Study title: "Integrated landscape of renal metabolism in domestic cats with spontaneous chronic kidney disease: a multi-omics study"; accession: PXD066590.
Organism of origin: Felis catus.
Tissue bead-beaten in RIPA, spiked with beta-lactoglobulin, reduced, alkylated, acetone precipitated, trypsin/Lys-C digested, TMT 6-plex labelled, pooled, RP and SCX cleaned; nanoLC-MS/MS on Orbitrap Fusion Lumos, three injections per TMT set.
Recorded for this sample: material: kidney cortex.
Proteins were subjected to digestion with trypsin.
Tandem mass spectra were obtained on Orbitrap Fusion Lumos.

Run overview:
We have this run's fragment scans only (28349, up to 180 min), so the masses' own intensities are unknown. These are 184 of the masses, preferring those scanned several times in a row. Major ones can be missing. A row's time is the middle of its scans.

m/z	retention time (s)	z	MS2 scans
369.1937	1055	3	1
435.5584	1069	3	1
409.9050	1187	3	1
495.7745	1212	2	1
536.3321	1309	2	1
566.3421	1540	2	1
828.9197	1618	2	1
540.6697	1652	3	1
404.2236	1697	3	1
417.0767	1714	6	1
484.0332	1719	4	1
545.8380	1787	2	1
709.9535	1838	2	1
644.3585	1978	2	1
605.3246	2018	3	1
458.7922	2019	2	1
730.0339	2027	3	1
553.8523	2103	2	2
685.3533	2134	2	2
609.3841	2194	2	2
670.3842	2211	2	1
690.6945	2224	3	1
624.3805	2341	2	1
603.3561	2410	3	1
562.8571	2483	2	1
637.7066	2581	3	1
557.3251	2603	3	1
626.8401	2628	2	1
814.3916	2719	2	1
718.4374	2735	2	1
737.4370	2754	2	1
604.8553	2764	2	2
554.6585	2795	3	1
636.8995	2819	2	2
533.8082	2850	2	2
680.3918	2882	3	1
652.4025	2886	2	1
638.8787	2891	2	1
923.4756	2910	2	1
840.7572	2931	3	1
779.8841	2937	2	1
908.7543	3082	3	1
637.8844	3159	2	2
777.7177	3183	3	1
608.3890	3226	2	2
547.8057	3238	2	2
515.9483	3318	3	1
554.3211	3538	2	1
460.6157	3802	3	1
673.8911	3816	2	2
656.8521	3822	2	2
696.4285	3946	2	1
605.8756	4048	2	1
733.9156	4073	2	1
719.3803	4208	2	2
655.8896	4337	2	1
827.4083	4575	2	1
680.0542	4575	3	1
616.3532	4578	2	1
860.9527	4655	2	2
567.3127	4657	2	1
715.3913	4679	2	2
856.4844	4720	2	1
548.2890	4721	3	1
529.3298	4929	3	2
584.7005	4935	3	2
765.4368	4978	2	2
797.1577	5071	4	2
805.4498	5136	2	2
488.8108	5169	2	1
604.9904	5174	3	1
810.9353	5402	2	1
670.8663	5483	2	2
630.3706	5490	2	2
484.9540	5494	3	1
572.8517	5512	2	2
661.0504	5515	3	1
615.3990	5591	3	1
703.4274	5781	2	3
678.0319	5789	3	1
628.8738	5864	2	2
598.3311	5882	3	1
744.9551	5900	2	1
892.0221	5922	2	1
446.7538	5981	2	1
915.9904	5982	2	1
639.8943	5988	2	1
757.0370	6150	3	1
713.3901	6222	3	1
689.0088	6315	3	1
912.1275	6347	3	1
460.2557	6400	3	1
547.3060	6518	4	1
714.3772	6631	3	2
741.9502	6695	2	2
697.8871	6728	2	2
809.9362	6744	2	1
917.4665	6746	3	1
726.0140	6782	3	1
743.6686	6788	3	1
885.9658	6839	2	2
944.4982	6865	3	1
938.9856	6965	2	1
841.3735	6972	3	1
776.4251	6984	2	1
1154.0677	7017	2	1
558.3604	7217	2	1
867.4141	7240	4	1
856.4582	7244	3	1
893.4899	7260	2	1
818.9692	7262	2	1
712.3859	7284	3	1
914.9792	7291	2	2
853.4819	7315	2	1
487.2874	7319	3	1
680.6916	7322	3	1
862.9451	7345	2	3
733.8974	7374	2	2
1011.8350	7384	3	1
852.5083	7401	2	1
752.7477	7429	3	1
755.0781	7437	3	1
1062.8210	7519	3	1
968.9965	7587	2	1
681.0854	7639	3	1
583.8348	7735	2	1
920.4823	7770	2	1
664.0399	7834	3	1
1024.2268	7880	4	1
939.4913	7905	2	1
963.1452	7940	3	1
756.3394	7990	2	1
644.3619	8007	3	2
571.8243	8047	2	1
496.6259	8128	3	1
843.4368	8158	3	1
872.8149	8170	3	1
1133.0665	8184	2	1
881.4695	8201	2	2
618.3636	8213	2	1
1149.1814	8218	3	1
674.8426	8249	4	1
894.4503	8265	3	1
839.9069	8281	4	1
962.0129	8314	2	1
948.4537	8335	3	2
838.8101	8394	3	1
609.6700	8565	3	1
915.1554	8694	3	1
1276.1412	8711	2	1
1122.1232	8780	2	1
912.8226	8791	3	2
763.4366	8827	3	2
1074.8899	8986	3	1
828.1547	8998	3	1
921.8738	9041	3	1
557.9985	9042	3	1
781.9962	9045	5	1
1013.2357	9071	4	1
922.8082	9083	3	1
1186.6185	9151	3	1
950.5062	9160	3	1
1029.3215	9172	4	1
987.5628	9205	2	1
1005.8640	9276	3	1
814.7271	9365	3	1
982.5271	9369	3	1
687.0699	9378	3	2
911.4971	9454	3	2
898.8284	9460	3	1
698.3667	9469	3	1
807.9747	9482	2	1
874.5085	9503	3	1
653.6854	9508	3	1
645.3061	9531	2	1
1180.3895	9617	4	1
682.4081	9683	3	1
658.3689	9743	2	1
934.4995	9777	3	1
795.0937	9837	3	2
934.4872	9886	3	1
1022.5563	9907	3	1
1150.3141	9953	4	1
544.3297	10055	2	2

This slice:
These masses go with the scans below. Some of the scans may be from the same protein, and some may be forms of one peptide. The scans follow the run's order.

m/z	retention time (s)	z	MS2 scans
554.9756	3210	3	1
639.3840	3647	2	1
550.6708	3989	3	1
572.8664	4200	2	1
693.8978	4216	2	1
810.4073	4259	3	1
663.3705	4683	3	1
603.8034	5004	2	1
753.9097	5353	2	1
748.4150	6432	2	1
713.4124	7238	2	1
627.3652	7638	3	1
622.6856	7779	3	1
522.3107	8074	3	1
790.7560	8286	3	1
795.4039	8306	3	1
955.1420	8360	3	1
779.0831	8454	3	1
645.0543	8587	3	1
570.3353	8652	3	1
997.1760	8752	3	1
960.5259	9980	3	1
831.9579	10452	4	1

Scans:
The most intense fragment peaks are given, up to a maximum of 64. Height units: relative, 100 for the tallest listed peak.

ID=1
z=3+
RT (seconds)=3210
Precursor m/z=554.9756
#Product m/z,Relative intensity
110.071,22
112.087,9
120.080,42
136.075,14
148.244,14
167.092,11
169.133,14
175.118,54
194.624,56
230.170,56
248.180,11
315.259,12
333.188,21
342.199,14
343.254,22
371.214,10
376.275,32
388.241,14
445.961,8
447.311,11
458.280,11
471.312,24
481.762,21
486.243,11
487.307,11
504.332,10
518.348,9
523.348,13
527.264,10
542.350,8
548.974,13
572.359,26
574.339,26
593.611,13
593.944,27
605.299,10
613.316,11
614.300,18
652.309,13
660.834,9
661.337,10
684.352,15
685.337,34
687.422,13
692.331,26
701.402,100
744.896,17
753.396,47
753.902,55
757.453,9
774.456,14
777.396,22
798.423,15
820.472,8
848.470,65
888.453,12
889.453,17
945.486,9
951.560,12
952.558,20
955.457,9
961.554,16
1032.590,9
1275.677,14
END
What each peak is: 175.118 is y1+ +R; 388.241 is y3+ +GR; 194.624 is y3++; 481.762 is y8++; 660.834 is y11++ +QTE; 343.254 is b1+ +[TMT6plex]-L; 471.312 is b2+ +Q; 572.359 is b3+ +T; 701.402 is b4+ +E; 848.470 is b5+ +F; 961.554 is b6+ +L; 1032.590 is b7+ +A; 1275.677 is b9+ +QD; 744.896 is b11++ +GR; 371.214 is y3-NH3+; 486.243 is y4-NH3+; 613.316 is y5-H2O+; 614.300 is y5-NH3+; 684.352 is y6-H2O+; 685.337 is y6-NH3+; 798.423 is y7-NH3+; 945.486 is y8-NH3+; 315.259 is a1+; 820.472 is a5+; 548.974 is p-H2O+++; 112.087 is imm R-NH3; 120.080 is imm F; 230.170 is intact tag; 661.337 is y11++ isotope
Best candidate: [TMT6plex]-LQTEFLAQDGRR (high, 99%)
Source protein: D-aspartate oxidase (DDO, A0ABI7VYI5)

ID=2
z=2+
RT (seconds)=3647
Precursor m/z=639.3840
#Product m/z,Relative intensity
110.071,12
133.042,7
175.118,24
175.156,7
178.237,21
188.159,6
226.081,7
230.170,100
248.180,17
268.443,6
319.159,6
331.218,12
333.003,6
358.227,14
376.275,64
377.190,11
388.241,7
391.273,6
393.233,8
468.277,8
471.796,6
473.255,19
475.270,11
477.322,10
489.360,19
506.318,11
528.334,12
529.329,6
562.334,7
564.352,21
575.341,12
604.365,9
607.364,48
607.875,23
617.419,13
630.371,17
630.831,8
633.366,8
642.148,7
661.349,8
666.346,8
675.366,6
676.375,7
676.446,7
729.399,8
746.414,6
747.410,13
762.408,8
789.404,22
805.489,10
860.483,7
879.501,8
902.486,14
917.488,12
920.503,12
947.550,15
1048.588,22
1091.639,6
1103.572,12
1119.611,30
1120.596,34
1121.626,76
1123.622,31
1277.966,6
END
What each peak is: 376.275 is y1+ +K[TMT6plex]; 489.360 is y2+ +I; 617.419 is y3+ +Q; 947.550 is y6+ +GSW; 331.218 is b1+ +[TMT6plex]-T; 388.241 is b2+ +G; 475.270 is b3+ +S; 661.349 is b4+ +W; 789.404 is b5+ +Q; 902.486 is b6+ +I; 630.371 is p-H2O++; 230.170 is intact tag
Best candidate: [TMT6plex]-TGSWQIK[TMT6plex] (high, 99%)
Source protein: renin (REN, A0ABI7Z074)

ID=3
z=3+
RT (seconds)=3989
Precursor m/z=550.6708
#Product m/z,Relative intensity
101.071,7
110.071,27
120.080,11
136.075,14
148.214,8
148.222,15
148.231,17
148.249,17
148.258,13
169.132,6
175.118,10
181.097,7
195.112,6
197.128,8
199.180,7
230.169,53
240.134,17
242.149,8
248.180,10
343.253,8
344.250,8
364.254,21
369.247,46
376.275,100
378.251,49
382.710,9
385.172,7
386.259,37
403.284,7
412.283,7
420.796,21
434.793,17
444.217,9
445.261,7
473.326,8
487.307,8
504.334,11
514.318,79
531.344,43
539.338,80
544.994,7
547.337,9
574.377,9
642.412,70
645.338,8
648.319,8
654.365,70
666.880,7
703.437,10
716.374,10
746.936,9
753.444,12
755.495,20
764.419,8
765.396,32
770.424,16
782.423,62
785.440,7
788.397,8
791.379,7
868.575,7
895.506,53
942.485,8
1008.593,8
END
What each peak is: 376.275 is y1+ +K[TMT6plex]; 539.338 is y2+ +Y; 654.365 is y3+ +D; 782.423 is y4+ +Q; 895.506 is y5+ +L; 1008.593 is y6+ +I; 642.412 is b4+; 755.495 is b5+ +I; 378.251 is b5++; 868.575 is b6+ +L; 434.793 is b6++; 764.419 is y4-H2O+; 765.396 is y4-NH3+; 382.710 is y4-H2O++; 369.247 is b5-H2O++; 544.994 is p-NH3+++; 242.149 is internal-LQ; 101.071 is imm Q; 136.075 is imm Y; 230.169 is intact tag
Best candidate: GVQK[TMT6plex]ILQDYK[TMT6plex] (high, 99%)
Source protein: ATP synthase subunit beta (ATP5F1B, A0ABI7XJT4)

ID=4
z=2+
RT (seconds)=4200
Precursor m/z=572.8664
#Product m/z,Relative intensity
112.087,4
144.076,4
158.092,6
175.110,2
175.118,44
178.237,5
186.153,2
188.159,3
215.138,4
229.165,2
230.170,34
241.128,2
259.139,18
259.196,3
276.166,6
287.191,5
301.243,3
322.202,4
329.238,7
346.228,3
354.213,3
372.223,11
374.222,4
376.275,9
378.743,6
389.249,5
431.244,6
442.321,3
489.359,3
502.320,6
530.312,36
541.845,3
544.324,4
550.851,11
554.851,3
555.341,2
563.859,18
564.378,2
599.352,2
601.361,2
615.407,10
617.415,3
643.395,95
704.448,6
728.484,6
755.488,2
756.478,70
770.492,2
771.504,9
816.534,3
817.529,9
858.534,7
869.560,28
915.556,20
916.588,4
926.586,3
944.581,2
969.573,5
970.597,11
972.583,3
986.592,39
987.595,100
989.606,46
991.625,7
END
What each peak is: 175.118 is y1+ +R; 276.166 is y2+ +T; 389.249 is y3+ +L; 771.504 is y7+; 858.534 is y8+ +S; 287.191 is b1+ +[TMT6plex]-G; 374.222 is b2+ +S; 431.244 is b3+ +G; 530.312 is b4+ +V; 643.395 is b5+ +L; 756.478 is b6+ +I; 869.560 is b7+ +L; 158.092 is y1-NH3+; 259.139 is y2-NH3+; 372.223 is y3-NH3+; 259.196 is a1+; 346.228 is a2+; 502.320 is a4+; 728.484 is a6+; 563.859 is p-H2O++; 215.138 is internal-LT; 112.087 is imm R-NH3; 230.170 is intact tag
Best candidate: [TMT6plex]-GSGVLILTR (high, 99%)
Source protein: D-aspartate oxidase (DDO, A0ABI7VYI5)
Further peaks fit a co-eluting peptide: [TMT6plex]-VLSGALK[TMT6plex], 2+, precursor 573.39. Ions: 376.275 is y1+; 442.321 is b2+; 489.359 is y2+; 617.415 is y4+; 704.448 is y5+; 770.492 is b6+; 817.529 is y6+

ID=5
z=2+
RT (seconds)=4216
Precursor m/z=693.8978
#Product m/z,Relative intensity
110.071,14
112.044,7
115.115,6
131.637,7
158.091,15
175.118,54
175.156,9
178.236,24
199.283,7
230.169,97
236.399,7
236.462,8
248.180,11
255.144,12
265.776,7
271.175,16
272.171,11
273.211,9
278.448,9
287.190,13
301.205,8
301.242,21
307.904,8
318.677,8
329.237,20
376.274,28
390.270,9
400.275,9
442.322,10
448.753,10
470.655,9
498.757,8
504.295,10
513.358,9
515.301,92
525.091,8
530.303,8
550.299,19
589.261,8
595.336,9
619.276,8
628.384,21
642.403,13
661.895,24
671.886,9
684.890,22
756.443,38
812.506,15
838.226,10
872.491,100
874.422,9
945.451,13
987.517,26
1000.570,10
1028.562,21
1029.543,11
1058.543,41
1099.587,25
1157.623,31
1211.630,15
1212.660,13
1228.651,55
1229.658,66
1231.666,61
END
What each peak is: 175.118 is y1+ +R; 530.303 is y5+; 872.491 is y8+ +LQT; 987.517 is y9+ +D; 287.190 is b1+ +[TMT6plex]-G; 400.275 is b2+ +L; 515.301 is b3+ +D; 628.384 is b4+ +L; 756.443 is b5+ +Q; 1028.562 is b8+ +TGN; 1099.587 is b9+ +A; 158.091 is y1-NH3+; 271.175 is y2-NH3+; 684.890 is p-H2O++; 230.169 is intact tag
Best candidate: [TMT6plex]-GLDLQTGNALR (high, 99%)
Source protein: B3/B4 tRNA-binding domain-containing protein (LRRC47, A0ABI8AMI9)

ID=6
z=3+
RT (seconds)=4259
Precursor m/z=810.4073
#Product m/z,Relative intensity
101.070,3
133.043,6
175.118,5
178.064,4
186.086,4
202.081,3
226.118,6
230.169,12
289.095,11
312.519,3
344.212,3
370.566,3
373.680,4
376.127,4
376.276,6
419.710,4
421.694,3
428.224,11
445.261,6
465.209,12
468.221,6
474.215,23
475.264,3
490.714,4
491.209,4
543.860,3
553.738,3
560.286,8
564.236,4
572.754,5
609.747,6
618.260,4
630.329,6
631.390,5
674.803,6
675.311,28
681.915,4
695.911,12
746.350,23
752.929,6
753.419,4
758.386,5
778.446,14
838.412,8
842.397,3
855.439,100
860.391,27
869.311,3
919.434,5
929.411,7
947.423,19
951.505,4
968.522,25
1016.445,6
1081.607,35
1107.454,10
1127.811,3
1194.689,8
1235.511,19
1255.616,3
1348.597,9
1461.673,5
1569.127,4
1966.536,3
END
What each peak is: 175.118 is y1+ +R; 630.329 is y5+; 758.386 is y6+ +Q; 855.439 is y7+ +P; 428.224 is y7++; 968.522 is y8+ +I; 1081.607 is y9+ +I; 1194.689 is y10+ +I; 344.212 is b1+ +[TMT6plex]-N; 445.261 is b2+ +T; 560.286 is b3+ +N[Deamidated]; 675.311 is b4+ +D; 746.350 is b5+ +A; 860.391 is b6+ +N; 947.423 is b7+ +S; 1107.454 is b8+ +C[Carbamidomethyl]; 1235.511 is b9+ +Q; 1348.597 is b10+ +I; 1461.673 is b11+ +I; 838.412 is y7-NH3+; 419.710 is y7-NH3++; 951.505 is y8-NH3+; 929.411 is b7-H2O+; 919.434 is a7+; 186.086 is internal-AN; 202.081 is internal-NS; 226.118 is internal-PQ; 289.095 is internal-C[Carbamidomethyl]Q; 376.127 is internal-SC[Carbamidomethyl]Q; 468.221 is internal-PQNQ; 101.070 is imm Q; 133.043 is imm C(cam); 230.169 is intact tag
Best candidate: [TMT6plex]-NTN[Deamidated]DANSC[Carbamidomethyl]QIIIPQNQVNR (high, 98%)
Source protein: Rab GDP dissociation inhibitor (GDI2, A0ABI7Y7N5)

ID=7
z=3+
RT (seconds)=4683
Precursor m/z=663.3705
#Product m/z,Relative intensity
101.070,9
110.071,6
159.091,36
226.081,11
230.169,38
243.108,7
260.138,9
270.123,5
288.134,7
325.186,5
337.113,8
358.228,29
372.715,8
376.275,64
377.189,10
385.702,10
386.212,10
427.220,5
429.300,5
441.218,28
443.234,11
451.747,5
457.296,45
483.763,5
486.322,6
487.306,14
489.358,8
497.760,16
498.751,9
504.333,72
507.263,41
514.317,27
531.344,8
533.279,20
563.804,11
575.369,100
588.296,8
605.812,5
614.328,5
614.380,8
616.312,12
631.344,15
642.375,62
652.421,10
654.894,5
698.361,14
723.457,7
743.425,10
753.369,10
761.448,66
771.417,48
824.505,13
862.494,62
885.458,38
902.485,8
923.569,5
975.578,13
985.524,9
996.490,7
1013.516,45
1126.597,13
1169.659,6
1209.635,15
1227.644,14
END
What each peak is: 376.275 is y1+ +K[TMT6plex]; 504.333 is y2+ +Q; 575.369 is y3+ +A; 761.448 is y4+ +W; 862.494 is y5+ +T; 975.578 is y6+ +L; 358.228 is b1+ +[TMT6plex]-Q; 457.296 is b2+ +V; 514.317 is b3+ +G; 642.375 is b4+ +Q; 771.417 is b5+ +E; 885.458 is b6+ +N; 1013.516 is b7+ +Q; 1126.597 is b8+ +L; 1227.644 is b9+ +T; 487.306 is y2-NH3+; 372.715 is y4-NH3++; 996.490 is b7-NH3+; 1209.635 is b9-H2O+; 429.300 is a2+; 486.322 is a3+; 614.380 is a4+; 743.425 is a5+; 985.524 is a7+; 243.108 is internal-NQ; 260.138 is internal-TW-CO; 270.123 is internal-TW-H2O; 288.134 is internal-TW; 101.070 is imm Q; 159.091 is imm W; 230.169 is intact tag
Best candidate: [TMT6plex]-QVGQENQLTWAQK[TMT6plex] (high, 99%)
Source protein: maleylacetoacetate isomerase (GSTZ1, A0ABI7ZNH4)

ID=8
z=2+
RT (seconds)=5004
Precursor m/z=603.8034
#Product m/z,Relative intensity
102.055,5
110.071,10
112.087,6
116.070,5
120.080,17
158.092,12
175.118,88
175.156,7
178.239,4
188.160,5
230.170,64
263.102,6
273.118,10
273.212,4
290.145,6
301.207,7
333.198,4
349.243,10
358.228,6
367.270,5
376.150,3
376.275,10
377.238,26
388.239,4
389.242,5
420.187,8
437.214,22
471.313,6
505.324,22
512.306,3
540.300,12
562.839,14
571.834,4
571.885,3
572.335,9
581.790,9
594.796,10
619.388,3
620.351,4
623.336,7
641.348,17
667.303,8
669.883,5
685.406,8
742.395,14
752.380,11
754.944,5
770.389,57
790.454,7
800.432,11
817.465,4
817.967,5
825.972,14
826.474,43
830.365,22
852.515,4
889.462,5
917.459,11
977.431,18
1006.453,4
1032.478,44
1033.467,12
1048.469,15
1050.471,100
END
What each peak is: 175.118 is y1+ +R; 290.145 is y2+ +D; 437.214 is y3+ +F; 667.303 is y5+ +TE; 830.365 is y6+ +Y; 377.238 is b1+ +[TMT6plex]-F; 540.300 is b2+ +Y; 641.348 is b3+ +T; 770.389 is b4+ +E; 917.459 is b5+ +F; 1032.478 is b6+ +D; 158.092 is y1-NH3+; 273.118 is y2-NH3+; 420.187 is y3-NH3+; 623.336 is b3-H2O+; 752.380 is b4-H2O+; 349.243 is a1+; 512.306 is a2+; 742.395 is a4+; 889.462 is a5+; 594.796 is p-H2O++; 263.102 is internal-FD; 102.055 is imm E; 112.087 is imm R-NH3; 120.080 is imm F; 230.170 is intact tag
Best candidate: [TMT6plex]-FYTEFDR (high, 99%)
Source protein: renin (REN, A0ABI7Z074)

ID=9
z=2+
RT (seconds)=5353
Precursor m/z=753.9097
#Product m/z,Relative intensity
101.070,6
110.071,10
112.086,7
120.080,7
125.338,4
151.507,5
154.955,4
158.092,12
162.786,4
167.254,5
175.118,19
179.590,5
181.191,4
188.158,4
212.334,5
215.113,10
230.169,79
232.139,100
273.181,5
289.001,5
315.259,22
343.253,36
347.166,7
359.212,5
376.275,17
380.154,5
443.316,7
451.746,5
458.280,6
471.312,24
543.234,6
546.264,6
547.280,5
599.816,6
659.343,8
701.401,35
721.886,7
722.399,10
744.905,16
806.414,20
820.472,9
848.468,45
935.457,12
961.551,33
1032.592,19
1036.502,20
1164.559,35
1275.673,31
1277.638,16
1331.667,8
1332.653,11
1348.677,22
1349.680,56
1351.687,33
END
Against scan 1, this peptide measures about 156.10 Da lighter. The peaks in common include that scan's b1+, b2+, b4+, b5+, b6+, b7+, b9+ and y1+. Moved by the same mass: scan 1's y3+ to 232.139 (y2+ here).
What each peak is: 175.118 is y1+ +R; 232.139 is y2+ +G; 347.166 is y3+ +D; 546.264 is y5+ +AQ; 659.343 is y6+ +L; 806.414 is y7+ +F; 935.457 is y8+ +E; 1036.502 is y9+ +T; 1164.559 is y10+ +Q; 343.253 is b1+ +[TMT6plex]-L; 471.312 is b2+ +Q; 701.401 is b4+ +TE; 848.468 is b5+ +F; 961.551 is b6+ +L; 1032.592 is b7+ +A; 1275.673 is b9+ +QD; 158.092 is y1-NH3+; 215.113 is y2-NH3+; 315.259 is a1+; 443.316 is a2+; 820.472 is a5+; 744.905 is p-H2O++; 101.070 is imm Q; 112.086 is imm R-NH3; 120.080 is imm F; 230.169 is intact tag
Best candidate: [TMT6plex]-LQTEFLAQDGR (high, 99%)
Source protein: D-aspartate oxidase (DDO, A0ABI7VYI5)

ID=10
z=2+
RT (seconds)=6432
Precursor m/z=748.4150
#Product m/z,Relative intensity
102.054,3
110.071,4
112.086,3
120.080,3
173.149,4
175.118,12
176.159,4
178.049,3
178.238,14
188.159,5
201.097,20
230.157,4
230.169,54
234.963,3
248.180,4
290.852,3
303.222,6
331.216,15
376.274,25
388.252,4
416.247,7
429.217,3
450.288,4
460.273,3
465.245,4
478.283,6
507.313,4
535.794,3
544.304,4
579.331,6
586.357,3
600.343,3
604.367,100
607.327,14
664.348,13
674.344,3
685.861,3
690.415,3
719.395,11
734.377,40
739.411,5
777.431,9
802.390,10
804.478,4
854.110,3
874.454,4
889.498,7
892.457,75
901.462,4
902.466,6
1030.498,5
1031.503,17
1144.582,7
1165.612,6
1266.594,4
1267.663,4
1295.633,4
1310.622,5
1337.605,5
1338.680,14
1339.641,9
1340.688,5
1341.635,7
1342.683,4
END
What each peak is: 376.274 is y1+ +K[TMT6plex]; 507.313 is y2+ +M; 604.367 is y3+ +P; 719.395 is y4+ +D; 889.498 is y6+ +GI; 1165.612 is y8+ +FE; 331.216 is b1+ +[TMT6plex]-T; 478.283 is b2+ +F; 607.327 is b3+ +E; 664.348 is b4+ +G; 777.431 is b5+ +I; 892.457 is b6+ +D; 586.357 is y3-H2O+; 460.273 is b2-H2O+; 874.454 is b6-H2O+; 303.222 is a1+; 450.288 is a2+; 579.331 is a3+; 739.411 is p-H2O++; 102.054 is imm E; 120.080 is imm F; 230.169 is intact tag
Best candidate: [TMT6plex]-TFEGIDPMK[TMT6plex] (high, 99%)
Source protein: Rab GDP dissociation inhibitor (GDI2, A0ABI7Y7N5)

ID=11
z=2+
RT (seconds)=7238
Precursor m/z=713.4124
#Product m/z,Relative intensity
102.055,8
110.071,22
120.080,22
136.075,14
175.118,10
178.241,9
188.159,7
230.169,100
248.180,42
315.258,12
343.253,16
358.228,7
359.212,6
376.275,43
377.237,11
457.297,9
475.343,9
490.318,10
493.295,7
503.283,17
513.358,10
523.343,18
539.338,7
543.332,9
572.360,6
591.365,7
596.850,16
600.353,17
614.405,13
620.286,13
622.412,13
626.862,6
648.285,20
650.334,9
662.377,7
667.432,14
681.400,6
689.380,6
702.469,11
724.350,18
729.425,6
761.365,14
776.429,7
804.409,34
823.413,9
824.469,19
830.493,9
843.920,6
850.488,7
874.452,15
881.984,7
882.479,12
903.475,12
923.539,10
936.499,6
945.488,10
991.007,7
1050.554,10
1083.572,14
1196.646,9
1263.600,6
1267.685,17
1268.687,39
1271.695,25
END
What each peak is: 376.275 is y1+ +K[TMT6plex]; 523.343 is y2+ +F; 622.412 is y3+ +V; 824.469 is y5+ +SD; 923.539 is y6+ +V; 1083.572 is y7+ +C[Carbamidomethyl]; 343.253 is b1+ +[TMT6plex]-L; 503.283 is b2+ +C[Carbamidomethyl]; 689.380 is b4+ +VS; 804.409 is b5+ +D; 903.475 is b6+ +V; 1050.554 is b7+ +F; 315.258 is a1+; 120.080 is imm F; 230.169 is intact tag
Best candidate: [TMT6plex]-LC[Carbamidomethyl]VSDVFK[TMT6plex] (high, 99%)
Source protein: HBS1-like protein (HBS1L, A0ABI7X7N3)

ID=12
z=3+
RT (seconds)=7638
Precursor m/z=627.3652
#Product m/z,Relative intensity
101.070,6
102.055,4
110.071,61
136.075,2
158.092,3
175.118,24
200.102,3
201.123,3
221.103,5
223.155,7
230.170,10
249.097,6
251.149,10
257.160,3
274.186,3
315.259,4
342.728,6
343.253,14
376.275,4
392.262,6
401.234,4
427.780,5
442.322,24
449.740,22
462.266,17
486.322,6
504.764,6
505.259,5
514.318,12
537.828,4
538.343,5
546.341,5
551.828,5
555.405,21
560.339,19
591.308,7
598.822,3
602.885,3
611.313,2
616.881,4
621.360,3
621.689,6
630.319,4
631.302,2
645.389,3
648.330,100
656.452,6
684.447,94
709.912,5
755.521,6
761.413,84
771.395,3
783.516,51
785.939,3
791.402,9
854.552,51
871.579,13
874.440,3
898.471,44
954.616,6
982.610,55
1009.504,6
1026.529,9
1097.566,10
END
What each peak is: 175.118 is y1+ +R; 274.186 is y2+ +V; 462.266 is y4+ +ST; 591.308 is y5+ +E; 648.330 is y6+ +G; 761.413 is y7+ +L; 898.471 is y8+ +H; 449.740 is y8++; 1026.529 is y9+ +Q; 1097.566 is y10+ +A; 598.822 is y11++ +V; 343.253 is b1+ +[TMT6plex]-L; 442.322 is b2+ +V; 555.405 is b3+ +L; 684.447 is b4+ +E; 783.516 is b5+ +V; 854.552 is b6+ +A; 982.610 is b7+ +Q; 560.339 is b8++ +H; 616.881 is b9++ +L; 645.389 is b10++ +G; 709.912 is b11++ +E; 158.092 is y1-NH3+; 257.160 is y2-NH3+; 630.319 is y6-H2O+; 631.302 is y6-NH3+; 1009.504 is y9-NH3+; 504.764 is y9-H2O++; 505.259 is y9-NH3++; 551.828 is b8-NH3++; 315.259 is a1+; 656.452 is a4+; 755.521 is a5+; 954.616 is a7+; 621.360 is p-H2O+++; 621.689 is p-NH3+++; 200.102 is internal-AQ; 201.123 is internal-TV; 223.155 is internal-HL-CO; 251.149 is internal-HL; 101.070 is imm Q; 102.055 is imm E; 110.071 is imm H; 230.170 is intact tag
Best candidate: [TMT6plex]-LVLEVAQHLGESTVR (high, 99%)
Source protein: ATP synthase subunit beta (ATP5F1B, A0ABI7XJT4)

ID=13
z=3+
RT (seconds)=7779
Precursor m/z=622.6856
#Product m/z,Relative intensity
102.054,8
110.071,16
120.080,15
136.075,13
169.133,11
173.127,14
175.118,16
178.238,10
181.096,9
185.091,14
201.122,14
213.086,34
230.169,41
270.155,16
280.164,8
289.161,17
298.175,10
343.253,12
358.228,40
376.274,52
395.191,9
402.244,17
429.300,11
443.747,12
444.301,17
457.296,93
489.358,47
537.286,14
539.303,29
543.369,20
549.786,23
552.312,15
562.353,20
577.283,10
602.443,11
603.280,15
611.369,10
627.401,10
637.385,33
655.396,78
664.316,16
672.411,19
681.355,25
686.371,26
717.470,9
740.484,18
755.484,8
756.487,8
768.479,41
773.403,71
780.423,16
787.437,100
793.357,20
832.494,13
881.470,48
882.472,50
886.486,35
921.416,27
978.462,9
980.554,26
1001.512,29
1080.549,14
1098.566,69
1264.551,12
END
What each peak is: 175.118 is y1+ +R; 289.161 is y3+ +GG; 402.244 is y4+ +L; 539.303 is y5+ +H; 270.155 is y5++; 686.371 is y6+ +F; 773.403 is y7+ +S; 886.486 is y8+ +I; 443.747 is y8++; 1001.512 is y9+ +D; 1098.566 is y10+ +P; 549.786 is y10++; 358.228 is b1+ +[TMT6plex]-Q; 457.296 is b2+ +V; 655.396 is b4+ +PT; 768.479 is b5+ +L; 980.554 is b7+ +PD; 1080.549 is y10-H2O+; 637.385 is b4-H2O+; 429.300 is a2+; 627.401 is a4+; 740.484 is a5+; 173.127 is internal-IS-CO; 185.091 is internal-PD-CO; 201.122 is internal-IS; 213.086 is internal-PD; 280.164 is internal-VPT-H2O; 298.175 is internal-VPT; 110.071 is imm H; 120.080 is imm F; 230.169 is intact tag
Best candidate: [TMT6plex]-QVPTLPDISFHLGGR (high, 99%)
Source protein: renin (REN, A0ABI7Z074)
Further peaks fit a co-eluting peptide: [TMT6plex]-DMTSEQLDDILK[TMT6plex], 3+, precursor 622.67. Ions: 376.274 is y1+; 489.358 is y2+; 577.283 is b3+; 602.443 is y3+; 664.316 is b4+; 717.470 is y4+; 793.357 is b5+; 832.494 is y5+; 921.416 is b6+; 1264.551 is b9+

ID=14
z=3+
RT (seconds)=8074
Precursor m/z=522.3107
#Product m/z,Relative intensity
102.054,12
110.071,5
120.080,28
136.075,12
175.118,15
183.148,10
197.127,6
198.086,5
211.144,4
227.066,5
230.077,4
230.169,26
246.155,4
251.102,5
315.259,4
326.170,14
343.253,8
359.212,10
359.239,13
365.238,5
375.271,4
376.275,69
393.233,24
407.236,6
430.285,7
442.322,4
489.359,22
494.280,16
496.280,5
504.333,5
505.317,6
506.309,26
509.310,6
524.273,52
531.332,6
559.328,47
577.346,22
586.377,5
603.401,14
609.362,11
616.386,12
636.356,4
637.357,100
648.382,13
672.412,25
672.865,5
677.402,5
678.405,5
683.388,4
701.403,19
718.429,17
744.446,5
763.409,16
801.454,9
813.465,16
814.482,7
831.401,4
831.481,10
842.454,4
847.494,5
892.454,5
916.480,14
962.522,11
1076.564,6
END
What each peak is: 376.275 is y1+ +K[TMT6plex]; 489.359 is y2+ +L; 603.401 is y3+ +N; 718.429 is y4+ +D; 393.233 is b1+ +[TMT6plex]-Y; 524.273 is b2+ +M; 637.357 is b3+ +L; 847.494 is b5+ +PL; 962.522 is b6+ +D; 1076.564 is b7+ +N; 586.377 is y3-NH3+; 701.403 is y4-NH3+; 814.482 is y5-NH3+; 365.238 is a1+; 496.280 is a2+; 609.362 is a3+; 183.148 is internal-LP-CO; 211.144 is internal-LP; 230.077 is internal-DN; 326.170 is internal-PLD; 136.075 is imm Y; 230.169 is intact tag
Best candidate: [TMT6plex]-YMLPLDNLK[TMT6plex] (high, 99%)
Source protein: dynamin GTPase (DNM2, A0ABI8ALH0)

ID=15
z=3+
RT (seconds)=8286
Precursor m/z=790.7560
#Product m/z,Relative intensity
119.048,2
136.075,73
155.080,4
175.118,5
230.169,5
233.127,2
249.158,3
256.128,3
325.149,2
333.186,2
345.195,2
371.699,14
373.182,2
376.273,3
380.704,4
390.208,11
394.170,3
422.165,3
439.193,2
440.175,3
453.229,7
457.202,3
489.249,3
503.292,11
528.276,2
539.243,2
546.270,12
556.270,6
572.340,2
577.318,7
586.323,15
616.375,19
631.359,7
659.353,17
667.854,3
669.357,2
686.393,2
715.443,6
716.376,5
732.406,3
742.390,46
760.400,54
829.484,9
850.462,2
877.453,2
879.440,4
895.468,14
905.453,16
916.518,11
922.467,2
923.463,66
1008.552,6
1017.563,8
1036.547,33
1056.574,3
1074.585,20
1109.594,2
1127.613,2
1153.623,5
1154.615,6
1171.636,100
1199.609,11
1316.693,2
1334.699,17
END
What each peak is: 175.118 is y1+ +R; 333.186 is y3+ +GT; 390.208 is y4+ +G; 503.292 is y5+ +L; 616.375 is y6+ +I; 715.443 is y7+ +V; 829.484 is y8+ +N; 916.518 is y9+ +S; 1017.563 is y10+ +T; 1074.585 is y11+ +G; 1171.636 is y12+ +P; 586.323 is y12++; 1334.699 is y13+ +Y; 667.854 is y13++; 345.195 is b1+ +[TMT6plex]-D; 489.249 is b3+ +GS; 546.270 is b4+ +G; 659.353 is b5+ +L; 760.400 is b6+ +T; 923.463 is b7+ +Y; 1036.547 is b8+ +I; 1199.609 is b9+ +Y; 373.182 is y4-NH3+; 1056.574 is y11-H2O+; 1153.623 is y12-H2O+; 1154.615 is y12-NH3+; 577.318 is y12-H2O++; 1316.693 is y13-H2O+; 742.390 is b6-H2O+; 905.453 is b7-H2O+; 631.359 is a5+; 732.406 is a6+; 895.468 is a7+; 1008.552 is a8+; 155.080 is internal-PG; 256.128 is internal-PGT; 457.202 is internal-PGTSN; 556.270 is internal-PGTSNV; 136.075 is imm Y; 230.169 is intact tag
Best candidate: [TMT6plex]-DGSGLTYIYPGTSNVILGGTR (high, 99%)
Source protein: D-aspartate oxidase (DDO, A0ABI7VYI5)

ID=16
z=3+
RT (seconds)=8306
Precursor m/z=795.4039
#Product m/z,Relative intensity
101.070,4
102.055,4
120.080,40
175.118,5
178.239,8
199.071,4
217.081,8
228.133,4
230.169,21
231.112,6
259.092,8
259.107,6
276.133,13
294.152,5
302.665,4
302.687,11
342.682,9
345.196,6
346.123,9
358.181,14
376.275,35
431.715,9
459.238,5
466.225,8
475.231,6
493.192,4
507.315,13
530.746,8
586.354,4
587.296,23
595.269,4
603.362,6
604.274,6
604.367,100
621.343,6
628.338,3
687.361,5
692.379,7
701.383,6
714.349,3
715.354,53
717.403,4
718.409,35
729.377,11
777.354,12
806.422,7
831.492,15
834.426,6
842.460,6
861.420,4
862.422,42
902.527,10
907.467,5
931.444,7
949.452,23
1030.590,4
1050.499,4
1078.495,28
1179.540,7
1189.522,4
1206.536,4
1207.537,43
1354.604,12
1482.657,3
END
What each peak is: 376.275 is y1+ +K[TMT6plex]; 507.315 is y2+ +M; 604.367 is y3+ +P; 302.687 is y3++; 718.409 is y4+ +N; 831.492 is y5+ +L; 902.527 is y6+ +A; 1030.590 is y7+ +Q; 345.196 is b1+ +[TMT6plex]-D; 459.238 is b3+ +GG; 587.296 is b4+ +Q; 715.354 is b5+ +Q; 862.422 is b6+ +F; 949.452 is b7+ +S; 1078.495 is b8+ +E; 1207.537 is b9+ +E; 1354.604 is b10+ +F; 1482.657 is b11+ +Q; 586.354 is y3-H2O+; 701.383 is y4-NH3+; 931.444 is b7-H2O+; 1189.522 is b9-H2O+; 687.361 is a5+; 834.426 is a6+; 1050.499 is a8+; 1179.540 is a9+; 199.071 is internal-SE-H2O; 217.081 is internal-SE; 228.133 is internal-LN; 259.092 is internal-EE; 276.133 is internal-QF; 346.123 is internal-SEE; 493.192 is internal-FSEE; 101.070 is imm Q; 102.055 is imm E; 120.080 is imm F; 230.169 is intact tag
Best candidate: [TMT6plex]-DGGQQFSEEFQALNPMK[TMT6plex] (high, 99%)
Source protein: maleylacetoacetate isomerase (GSTZ1, A0ABI7ZNH4)

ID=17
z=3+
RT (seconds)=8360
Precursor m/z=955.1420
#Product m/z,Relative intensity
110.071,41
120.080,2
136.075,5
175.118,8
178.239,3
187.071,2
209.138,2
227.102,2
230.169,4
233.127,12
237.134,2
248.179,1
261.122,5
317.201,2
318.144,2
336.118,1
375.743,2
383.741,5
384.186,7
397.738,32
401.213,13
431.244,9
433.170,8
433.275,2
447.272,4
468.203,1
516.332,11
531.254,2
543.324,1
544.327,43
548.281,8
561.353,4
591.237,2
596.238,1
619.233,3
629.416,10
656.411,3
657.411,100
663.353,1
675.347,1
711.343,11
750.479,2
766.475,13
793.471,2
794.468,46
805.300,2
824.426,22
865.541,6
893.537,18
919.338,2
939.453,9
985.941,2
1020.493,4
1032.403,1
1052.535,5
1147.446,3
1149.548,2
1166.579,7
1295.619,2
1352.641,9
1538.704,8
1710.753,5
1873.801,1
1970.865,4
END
What each peak is: 175.118 is y1+ +R; 401.213 is y3+ +PE; 548.281 is y4+ +F; 711.343 is y5+ +Y; 824.426 is y6+ +I; 939.453 is y7+ +D; 1052.535 is y8+ +L; 1166.579 is y9+ +N; 1295.619 is y10+ +E; 1352.641 is y11+ +G; 1538.704 is y13+ +GE; 1710.753 is y15+ +GD; 1873.801 is y16+ +Y; 1970.865 is y17+ +P; 985.941 is y17++; 317.201 is b1+ +[TMT6plex]-S; 431.244 is b2+ +N; 544.327 is b3+ +L; 657.411 is b4+ +L; 794.468 is b5+ +H; 397.738 is b5++; 893.537 is b6+ +V; 447.272 is b6++; 663.353 is b10++; 1020.493 is b17++; 384.186 is y3-NH3+; 531.254 is y4-NH3+; 1149.548 is y9-NH3+; 516.332 is a3+; 629.416 is a4+; 766.475 is a5+; 865.541 is a6+; 187.071 is internal-GE; 209.138 is internal-HV-CO; 227.102 is internal-PE; 233.127 is internal-PY-CO; 237.134 is internal-HV; 261.122 is internal-PY; 318.144 is internal-PYG; 336.118 is internal-YGD; 433.170 is internal-PYGD; 619.233 is internal-PYGDGE; 110.071 is imm H; 120.080 is imm F; 136.075 is imm Y; 230.169 is intact tag
Best candidate: [TMT6plex]-SNLLHVPYGDGEGENLDIYFPER (high, 99%)
Source protein: BD-FAE-like domain-containing protein (AFMID, A0ABI7ZWC9)

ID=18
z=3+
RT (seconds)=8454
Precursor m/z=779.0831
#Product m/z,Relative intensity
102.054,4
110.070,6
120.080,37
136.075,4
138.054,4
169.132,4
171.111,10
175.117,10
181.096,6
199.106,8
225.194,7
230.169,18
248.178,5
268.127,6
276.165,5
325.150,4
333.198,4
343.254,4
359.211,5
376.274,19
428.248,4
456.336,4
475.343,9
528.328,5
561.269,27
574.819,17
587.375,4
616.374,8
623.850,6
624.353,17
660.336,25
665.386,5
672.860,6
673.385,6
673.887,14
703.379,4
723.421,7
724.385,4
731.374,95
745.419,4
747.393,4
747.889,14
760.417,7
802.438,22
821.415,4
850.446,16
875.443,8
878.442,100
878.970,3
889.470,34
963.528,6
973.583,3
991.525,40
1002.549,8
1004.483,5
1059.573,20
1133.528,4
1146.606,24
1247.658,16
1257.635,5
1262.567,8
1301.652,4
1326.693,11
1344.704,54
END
What each peak is: 175.117 is y1+ +R; 276.165 is y2+ +T; 616.374 is y5+ +NLI; 745.419 is y6+ +E; 802.438 is y7+ +G; 889.470 is y8+ +S; 1002.549 is y9+ +L; 1059.573 is y10+ +G; 1146.606 is y11+ +S; 1247.658 is y12+ +T; 1344.704 is y13+ +P; 672.860 is y13++; 359.211 is b1+ +[TMT6plex]-E; 561.269 is b3+ +SD; 660.336 is b4+ +V; 731.374 is b5+ +A; 878.442 is b6+ +F; 991.525 is b7+ +I; 1326.693 is y13-H2O+; 703.379 is a5+; 850.446 is a6+; 963.528 is a7+; 171.111 is internal-VA; 181.096 is internal-PT-H2O; 199.106 is internal-PT; 102.054 is imm E; 120.080 is imm F; 230.169 is intact tag
Best candidate: [TMT6plex]-ESDVAFIPTSGLSGENLITR (high, 99%)
Source protein: HBS1-like protein (HBS1L, A0ABI7X7N3)

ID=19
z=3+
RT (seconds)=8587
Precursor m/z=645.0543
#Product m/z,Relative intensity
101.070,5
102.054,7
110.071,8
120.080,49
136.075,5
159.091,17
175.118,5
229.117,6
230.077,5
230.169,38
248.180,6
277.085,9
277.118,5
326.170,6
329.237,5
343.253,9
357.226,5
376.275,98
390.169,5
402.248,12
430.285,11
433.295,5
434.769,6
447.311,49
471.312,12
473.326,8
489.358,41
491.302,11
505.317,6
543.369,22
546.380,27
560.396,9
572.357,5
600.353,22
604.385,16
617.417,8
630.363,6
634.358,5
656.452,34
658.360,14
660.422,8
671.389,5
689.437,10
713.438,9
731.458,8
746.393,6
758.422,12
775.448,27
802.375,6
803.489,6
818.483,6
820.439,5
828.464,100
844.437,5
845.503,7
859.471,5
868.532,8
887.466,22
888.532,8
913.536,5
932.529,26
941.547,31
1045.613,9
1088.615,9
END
What each peak is: 376.275 is y1+ +K[TMT6plex]; 447.311 is y2+ +A; 546.380 is y3+ +V; 660.422 is y4+ +N; 775.448 is y5+ +N[Deamidated]; 888.532 is y6+ +I; 430.285 is b2+ +[TMT6plex]-TV; 543.369 is b3+ +L; 656.452 is b4+ +I; 803.489 is b5+ +M[Oxidation]; 932.529 is b6+ +E; 1045.613 is b7+ +L; 758.422 is y5-NH3+; 868.532 is b6-CH4SO+; 390.169 is internal-IM[Oxidation]E; 102.054 is imm E; 230.169 is intact tag
Best candidate: [TMT6plex]-TVLIM[Oxidation]ELIN[Deamidated]NVAK[TMT6plex] (fairly high, 90%) / [TMT6plex]-TVLIM[Oxidation]ELINN[Deamidated]VAK[TMT6plex] (very low, 5%)
Source protein: ATP synthase subunit beta (ATP5F1B, A0ABI7XJT4)

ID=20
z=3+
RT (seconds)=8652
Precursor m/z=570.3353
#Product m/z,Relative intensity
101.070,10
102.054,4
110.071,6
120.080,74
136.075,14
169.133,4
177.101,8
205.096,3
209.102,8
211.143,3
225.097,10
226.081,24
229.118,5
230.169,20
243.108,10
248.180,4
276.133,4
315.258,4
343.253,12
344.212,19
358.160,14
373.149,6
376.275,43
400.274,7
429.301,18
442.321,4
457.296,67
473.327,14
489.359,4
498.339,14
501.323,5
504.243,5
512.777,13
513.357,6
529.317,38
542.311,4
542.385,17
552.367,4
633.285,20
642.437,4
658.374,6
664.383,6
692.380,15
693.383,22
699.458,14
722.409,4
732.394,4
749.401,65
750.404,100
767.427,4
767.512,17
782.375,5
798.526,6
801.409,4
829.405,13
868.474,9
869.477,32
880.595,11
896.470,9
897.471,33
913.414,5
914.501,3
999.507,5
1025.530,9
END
What each peak is: 498.339 is y4+; 767.512 is y7+ +GLV; 880.595 is y8+ +I; 344.212 is b1+ +[TMT6plex]-N; 504.243 is b2+ +C[Carbamidomethyl]; 633.285 is b3+ +E; 829.405 is b5+ +PV; 999.507 is b7+ +IG; 801.409 is a5+; 102.054 is imm E; 230.169 is intact tag
Best candidate: [TMT6plex]-NC[Carbamidomethyl]EPVIGLVPILR (fairly high, 90%)
Source protein: Small ribosomal subunit protein uS7 domain-containing protein (PTGES2, A0ABI8AJZ5)

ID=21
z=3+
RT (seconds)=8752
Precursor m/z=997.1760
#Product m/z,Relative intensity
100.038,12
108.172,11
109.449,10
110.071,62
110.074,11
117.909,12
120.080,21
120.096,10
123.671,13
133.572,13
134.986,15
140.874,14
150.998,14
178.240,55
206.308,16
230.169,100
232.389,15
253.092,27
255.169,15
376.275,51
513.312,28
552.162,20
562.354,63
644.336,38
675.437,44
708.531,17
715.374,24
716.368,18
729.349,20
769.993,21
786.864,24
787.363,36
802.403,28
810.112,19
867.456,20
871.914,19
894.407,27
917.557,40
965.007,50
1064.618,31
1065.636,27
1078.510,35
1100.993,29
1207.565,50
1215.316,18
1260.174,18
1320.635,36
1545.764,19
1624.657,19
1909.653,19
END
What each peak is: 376.275 is y1+ +K[TMT6plex]; 562.354 is y2+ +W; 675.437 is y3+ +I; 917.557 is y5+ +EI; 1064.618 is y6+ +F; 644.336 is b4+; 715.374 is b5+ +A; 802.403 is b6+ +S; 1078.510 is b8+ +FE; 1207.565 is b9+ +E; 1320.635 is b10+ +L; 729.349 is b11++ +H; 786.864 is b12++ +D; 253.092 is internal-HD; 110.071 is imm H; 120.080 is imm F; 230.169 is intact tag; 787.363 is b12++ isotope
Best candidate: [TMT6plex]-GGWNASFEELHDVDHFEIIWK[TMT6plex] as its M+2 isotope (high, 99%)
Source protein: BD-FAE-like domain-containing protein (AFMID, A0ABI7ZWC9)

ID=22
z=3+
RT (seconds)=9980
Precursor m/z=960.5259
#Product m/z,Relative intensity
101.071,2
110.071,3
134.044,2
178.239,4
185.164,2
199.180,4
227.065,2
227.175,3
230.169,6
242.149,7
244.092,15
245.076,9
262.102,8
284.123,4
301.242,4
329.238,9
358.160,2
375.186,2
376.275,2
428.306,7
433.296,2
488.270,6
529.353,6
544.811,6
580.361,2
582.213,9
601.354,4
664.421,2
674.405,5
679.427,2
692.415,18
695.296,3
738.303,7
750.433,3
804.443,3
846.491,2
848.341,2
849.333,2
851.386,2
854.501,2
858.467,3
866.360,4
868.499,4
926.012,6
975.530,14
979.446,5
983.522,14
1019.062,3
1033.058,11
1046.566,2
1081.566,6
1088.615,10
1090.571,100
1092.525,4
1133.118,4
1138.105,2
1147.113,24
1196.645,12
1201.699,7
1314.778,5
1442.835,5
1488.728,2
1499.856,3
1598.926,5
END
What each peak is: 134.044 is y1+ +D; 262.102 is y2+ +Q; 375.186 is y3+ +L; 488.270 is y4+ +L; 329.238 is b1+ +[TMT6plex]-V; 428.306 is b2+ +V; 529.353 is b3+ +T; 692.415 is b4+ +Y; 846.491 is b6+ +PG; 975.530 is b7+ +E; 1088.615 is b8+ +L; 1201.699 is b9+ +L; 1314.778 is b10+ +L; 1442.835 is b11+ +Q; 1499.856 is b12+ +G; 1598.926 is b13+ +V; 868.499 is b14++ +H; 926.012 is b15++ +D; 983.522 is b16++ +D; 1033.058 is b17++ +V; 1090.571 is b18++ +D; 1147.113 is b19++ +I; 1196.645 is b20++ +V; 244.092 is y2-H2O+; 245.076 is y2-NH3+; 358.160 is y3-NH3+; 674.405 is b4-H2O+; 1081.566 is b18-H2O++; 1138.105 is b19-H2O++; 301.242 is a1+; 664.421 is a4+; 199.180 is internal-LL-CO; 227.175 is internal-LL; 242.149 is internal-LQ; 284.123 is internal-PGE; 101.071 is imm Q; 110.071 is imm H; 230.169 is intact tag
Best candidate: [TMT6plex]-VVTYPGELLLQGVHDDVDIVLLQD (high, 99%)
Source protein: Costars family protein ABRACL (ABRACL, A0ABI7X2B7)

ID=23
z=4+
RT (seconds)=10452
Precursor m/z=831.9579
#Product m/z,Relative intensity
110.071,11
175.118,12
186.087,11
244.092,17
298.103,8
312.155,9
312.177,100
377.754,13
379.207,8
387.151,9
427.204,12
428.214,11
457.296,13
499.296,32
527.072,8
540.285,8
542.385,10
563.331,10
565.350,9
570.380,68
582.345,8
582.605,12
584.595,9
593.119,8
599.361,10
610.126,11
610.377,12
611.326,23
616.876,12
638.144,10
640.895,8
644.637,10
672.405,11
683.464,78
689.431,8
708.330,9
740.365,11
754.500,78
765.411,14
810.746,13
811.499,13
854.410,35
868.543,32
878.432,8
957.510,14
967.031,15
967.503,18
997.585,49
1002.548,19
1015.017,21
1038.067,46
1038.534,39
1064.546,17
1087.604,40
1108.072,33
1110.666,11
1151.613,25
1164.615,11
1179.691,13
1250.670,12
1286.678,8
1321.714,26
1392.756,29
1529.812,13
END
What each peak is: 175.118 is y1+ +R; 312.177 is y2+ +H; 427.204 is y3+ +D; 540.285 is y4+ +I; 611.326 is y5+ +A; 740.365 is y6+ +E; 854.410 is y7+ +N; 1038.534 is y9+ +AI; 1151.613 is y10+ +I; 1250.670 is y11+ +V; 1321.714 is y12+ +A; 1392.756 is y13+ +A; 1529.812 is y14+ +H; 765.411 is y14++; 957.510 is y18++; 1015.017 is y19++ +D; 1108.072 is y21++ +SV; 1164.615 is y22++ +L; 457.296 is b3+ +[TMT6plex]-IGG; 570.380 is b4+ +I; 683.464 is b5+ +L; 754.500 is b6+ +A; 868.543 is b7+ +N; 997.585 is b8+ +E; 1110.666 is b9+ +L; 967.031 is b17++; 1002.548 is b18++ +A; 1038.067 is b19++ +A; 1087.604 is b20++ +V; 1179.691 is b10-H2O+; 542.385 is a4+; 186.087 is internal-AN; 244.092 is internal-NE; 379.207 is internal-HAAV; 387.151 is internal-DEAA; 428.214 is internal-LANE; 110.071 is imm H
Best candidate: [TMT6plex]-IGGILANELSVDEAALHAAVIAINEAIDHR (high, 99%)
Source protein: IQ motif containing GTPase activating protein 1 (IQGAP1, A0ABI7Y4J9)

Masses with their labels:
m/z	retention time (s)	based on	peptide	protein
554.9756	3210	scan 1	[TMT6plex]-LQTEFLAQDGRR	DDO
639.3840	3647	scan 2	[TMT6plex]-TGSWQIK[TMT6plex]	REN
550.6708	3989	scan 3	GVQK[TMT6plex]ILQDYK[TMT6plex]	ATP5F1B
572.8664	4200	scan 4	[TMT6plex]-GSGVLILTR	DDO
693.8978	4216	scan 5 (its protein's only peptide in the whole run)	[TMT6plex]-GLDLQTGNALR	LRRC47 (rests on one peptide)
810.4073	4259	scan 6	[TMT6plex]-NTN[Deamidated]DANSC[Carbamidomethyl]QIIIPQNQVNR	GDI2
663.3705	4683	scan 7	[TMT6plex]-QVGQENQLTWAQK[TMT6plex]	GSTZ1
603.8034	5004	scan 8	[TMT6plex]-FYTEFDR	REN
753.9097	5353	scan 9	[TMT6plex]-LQTEFLAQDGR	DDO
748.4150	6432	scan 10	[TMT6plex]-TFEGIDPMK[TMT6plex]	GDI2
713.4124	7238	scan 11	[TMT6plex]-LC[Carbamidomethyl]VSDVFK[TMT6plex]	HBS1L
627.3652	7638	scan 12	[TMT6plex]-LVLEVAQHLGESTVR	ATP5F1B
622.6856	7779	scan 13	[TMT6plex]-QVPTLPDISFHLGGR	REN
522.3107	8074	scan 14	[TMT6plex]-YMLPLDNLK[TMT6plex]	DNM2
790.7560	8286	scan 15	[TMT6plex]-DGSGLTYIYPGTSNVILGGTR	DDO
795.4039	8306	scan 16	[TMT6plex]-DGGQQFSEEFQALNPMK[TMT6plex]	GSTZ1
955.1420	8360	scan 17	[TMT6plex]-SNLLHVPYGDGEGENLDIYFPER	AFMID
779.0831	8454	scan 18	[TMT6plex]-ESDVAFIPTSGLSGENLITR	HBS1L
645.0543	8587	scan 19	[TMT6plex]-TVLIM[Oxidation]ELIN[Deamidated]NVAK[TMT6plex] (site uncertain)	ATP5F1B
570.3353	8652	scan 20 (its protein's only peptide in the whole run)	[TMT6plex]-NC[Carbamidomethyl]EPVIGLVPILR	PTGES2 (rests on one peptide)
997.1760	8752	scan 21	[TMT6plex]-GGWNASFEELHDVDHFEIIWK[TMT6plex] as its M+2 isotope	AFMID
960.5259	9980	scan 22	[TMT6plex]-VVTYPGELLLQGVHDDVDIVLLQD	ABRACL
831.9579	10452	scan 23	[TMT6plex]-IGGILANELSVDEAALHAAVIAINEAIDHR	IQGAP1

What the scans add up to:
- Scans 1, 4, 9 and 15: 4 peptides of D-aspartate oxidase (DDO, A0ABI7VYI5). These scans cover residues 189-197, 250-270 and 320-331 of its 375 residues.
- Scans 2, 8 and 13: 3 peptides of renin (REN, A0ABI7Z074). These scans cover residues 264-270, 328-342 and 390-396 of its 407 residues.
- Scans 3, 12 and 19: 3 peptides of ATP synthase subunit beta (ATP5F1B, A0ABI7XJT4). These scans cover residues 95-109, 213-225 and 423-432 of its 528 residues.
- Scans 6 and 10: 2 peptides of Rab GDP dissociation inhibitor (GDI2, A0ABI7Y7N5). These scans cover residues 157-165 and 310-328 of its 445 residues.
- Scans 7 and 16: 2 peptides of maleylacetoacetate isomerase (GSTZ1, A0ABI7ZNH4). These scans cover residues 42-58 and 122-134 of its 217 residues.
- Scans 11 and 18: 2 peptides of HBS1-like protein (HBS1L, A0ABI7X7N3). These scans cover residues 437-456 and 491-498 of its 685 residues.
- Scans 17 and 21: 2 peptides of BD-FAE-like domain-containing protein (AFMID, A0ABI7ZWC9). These scans cover residues 60-82 and 303-323 of its 343 residues.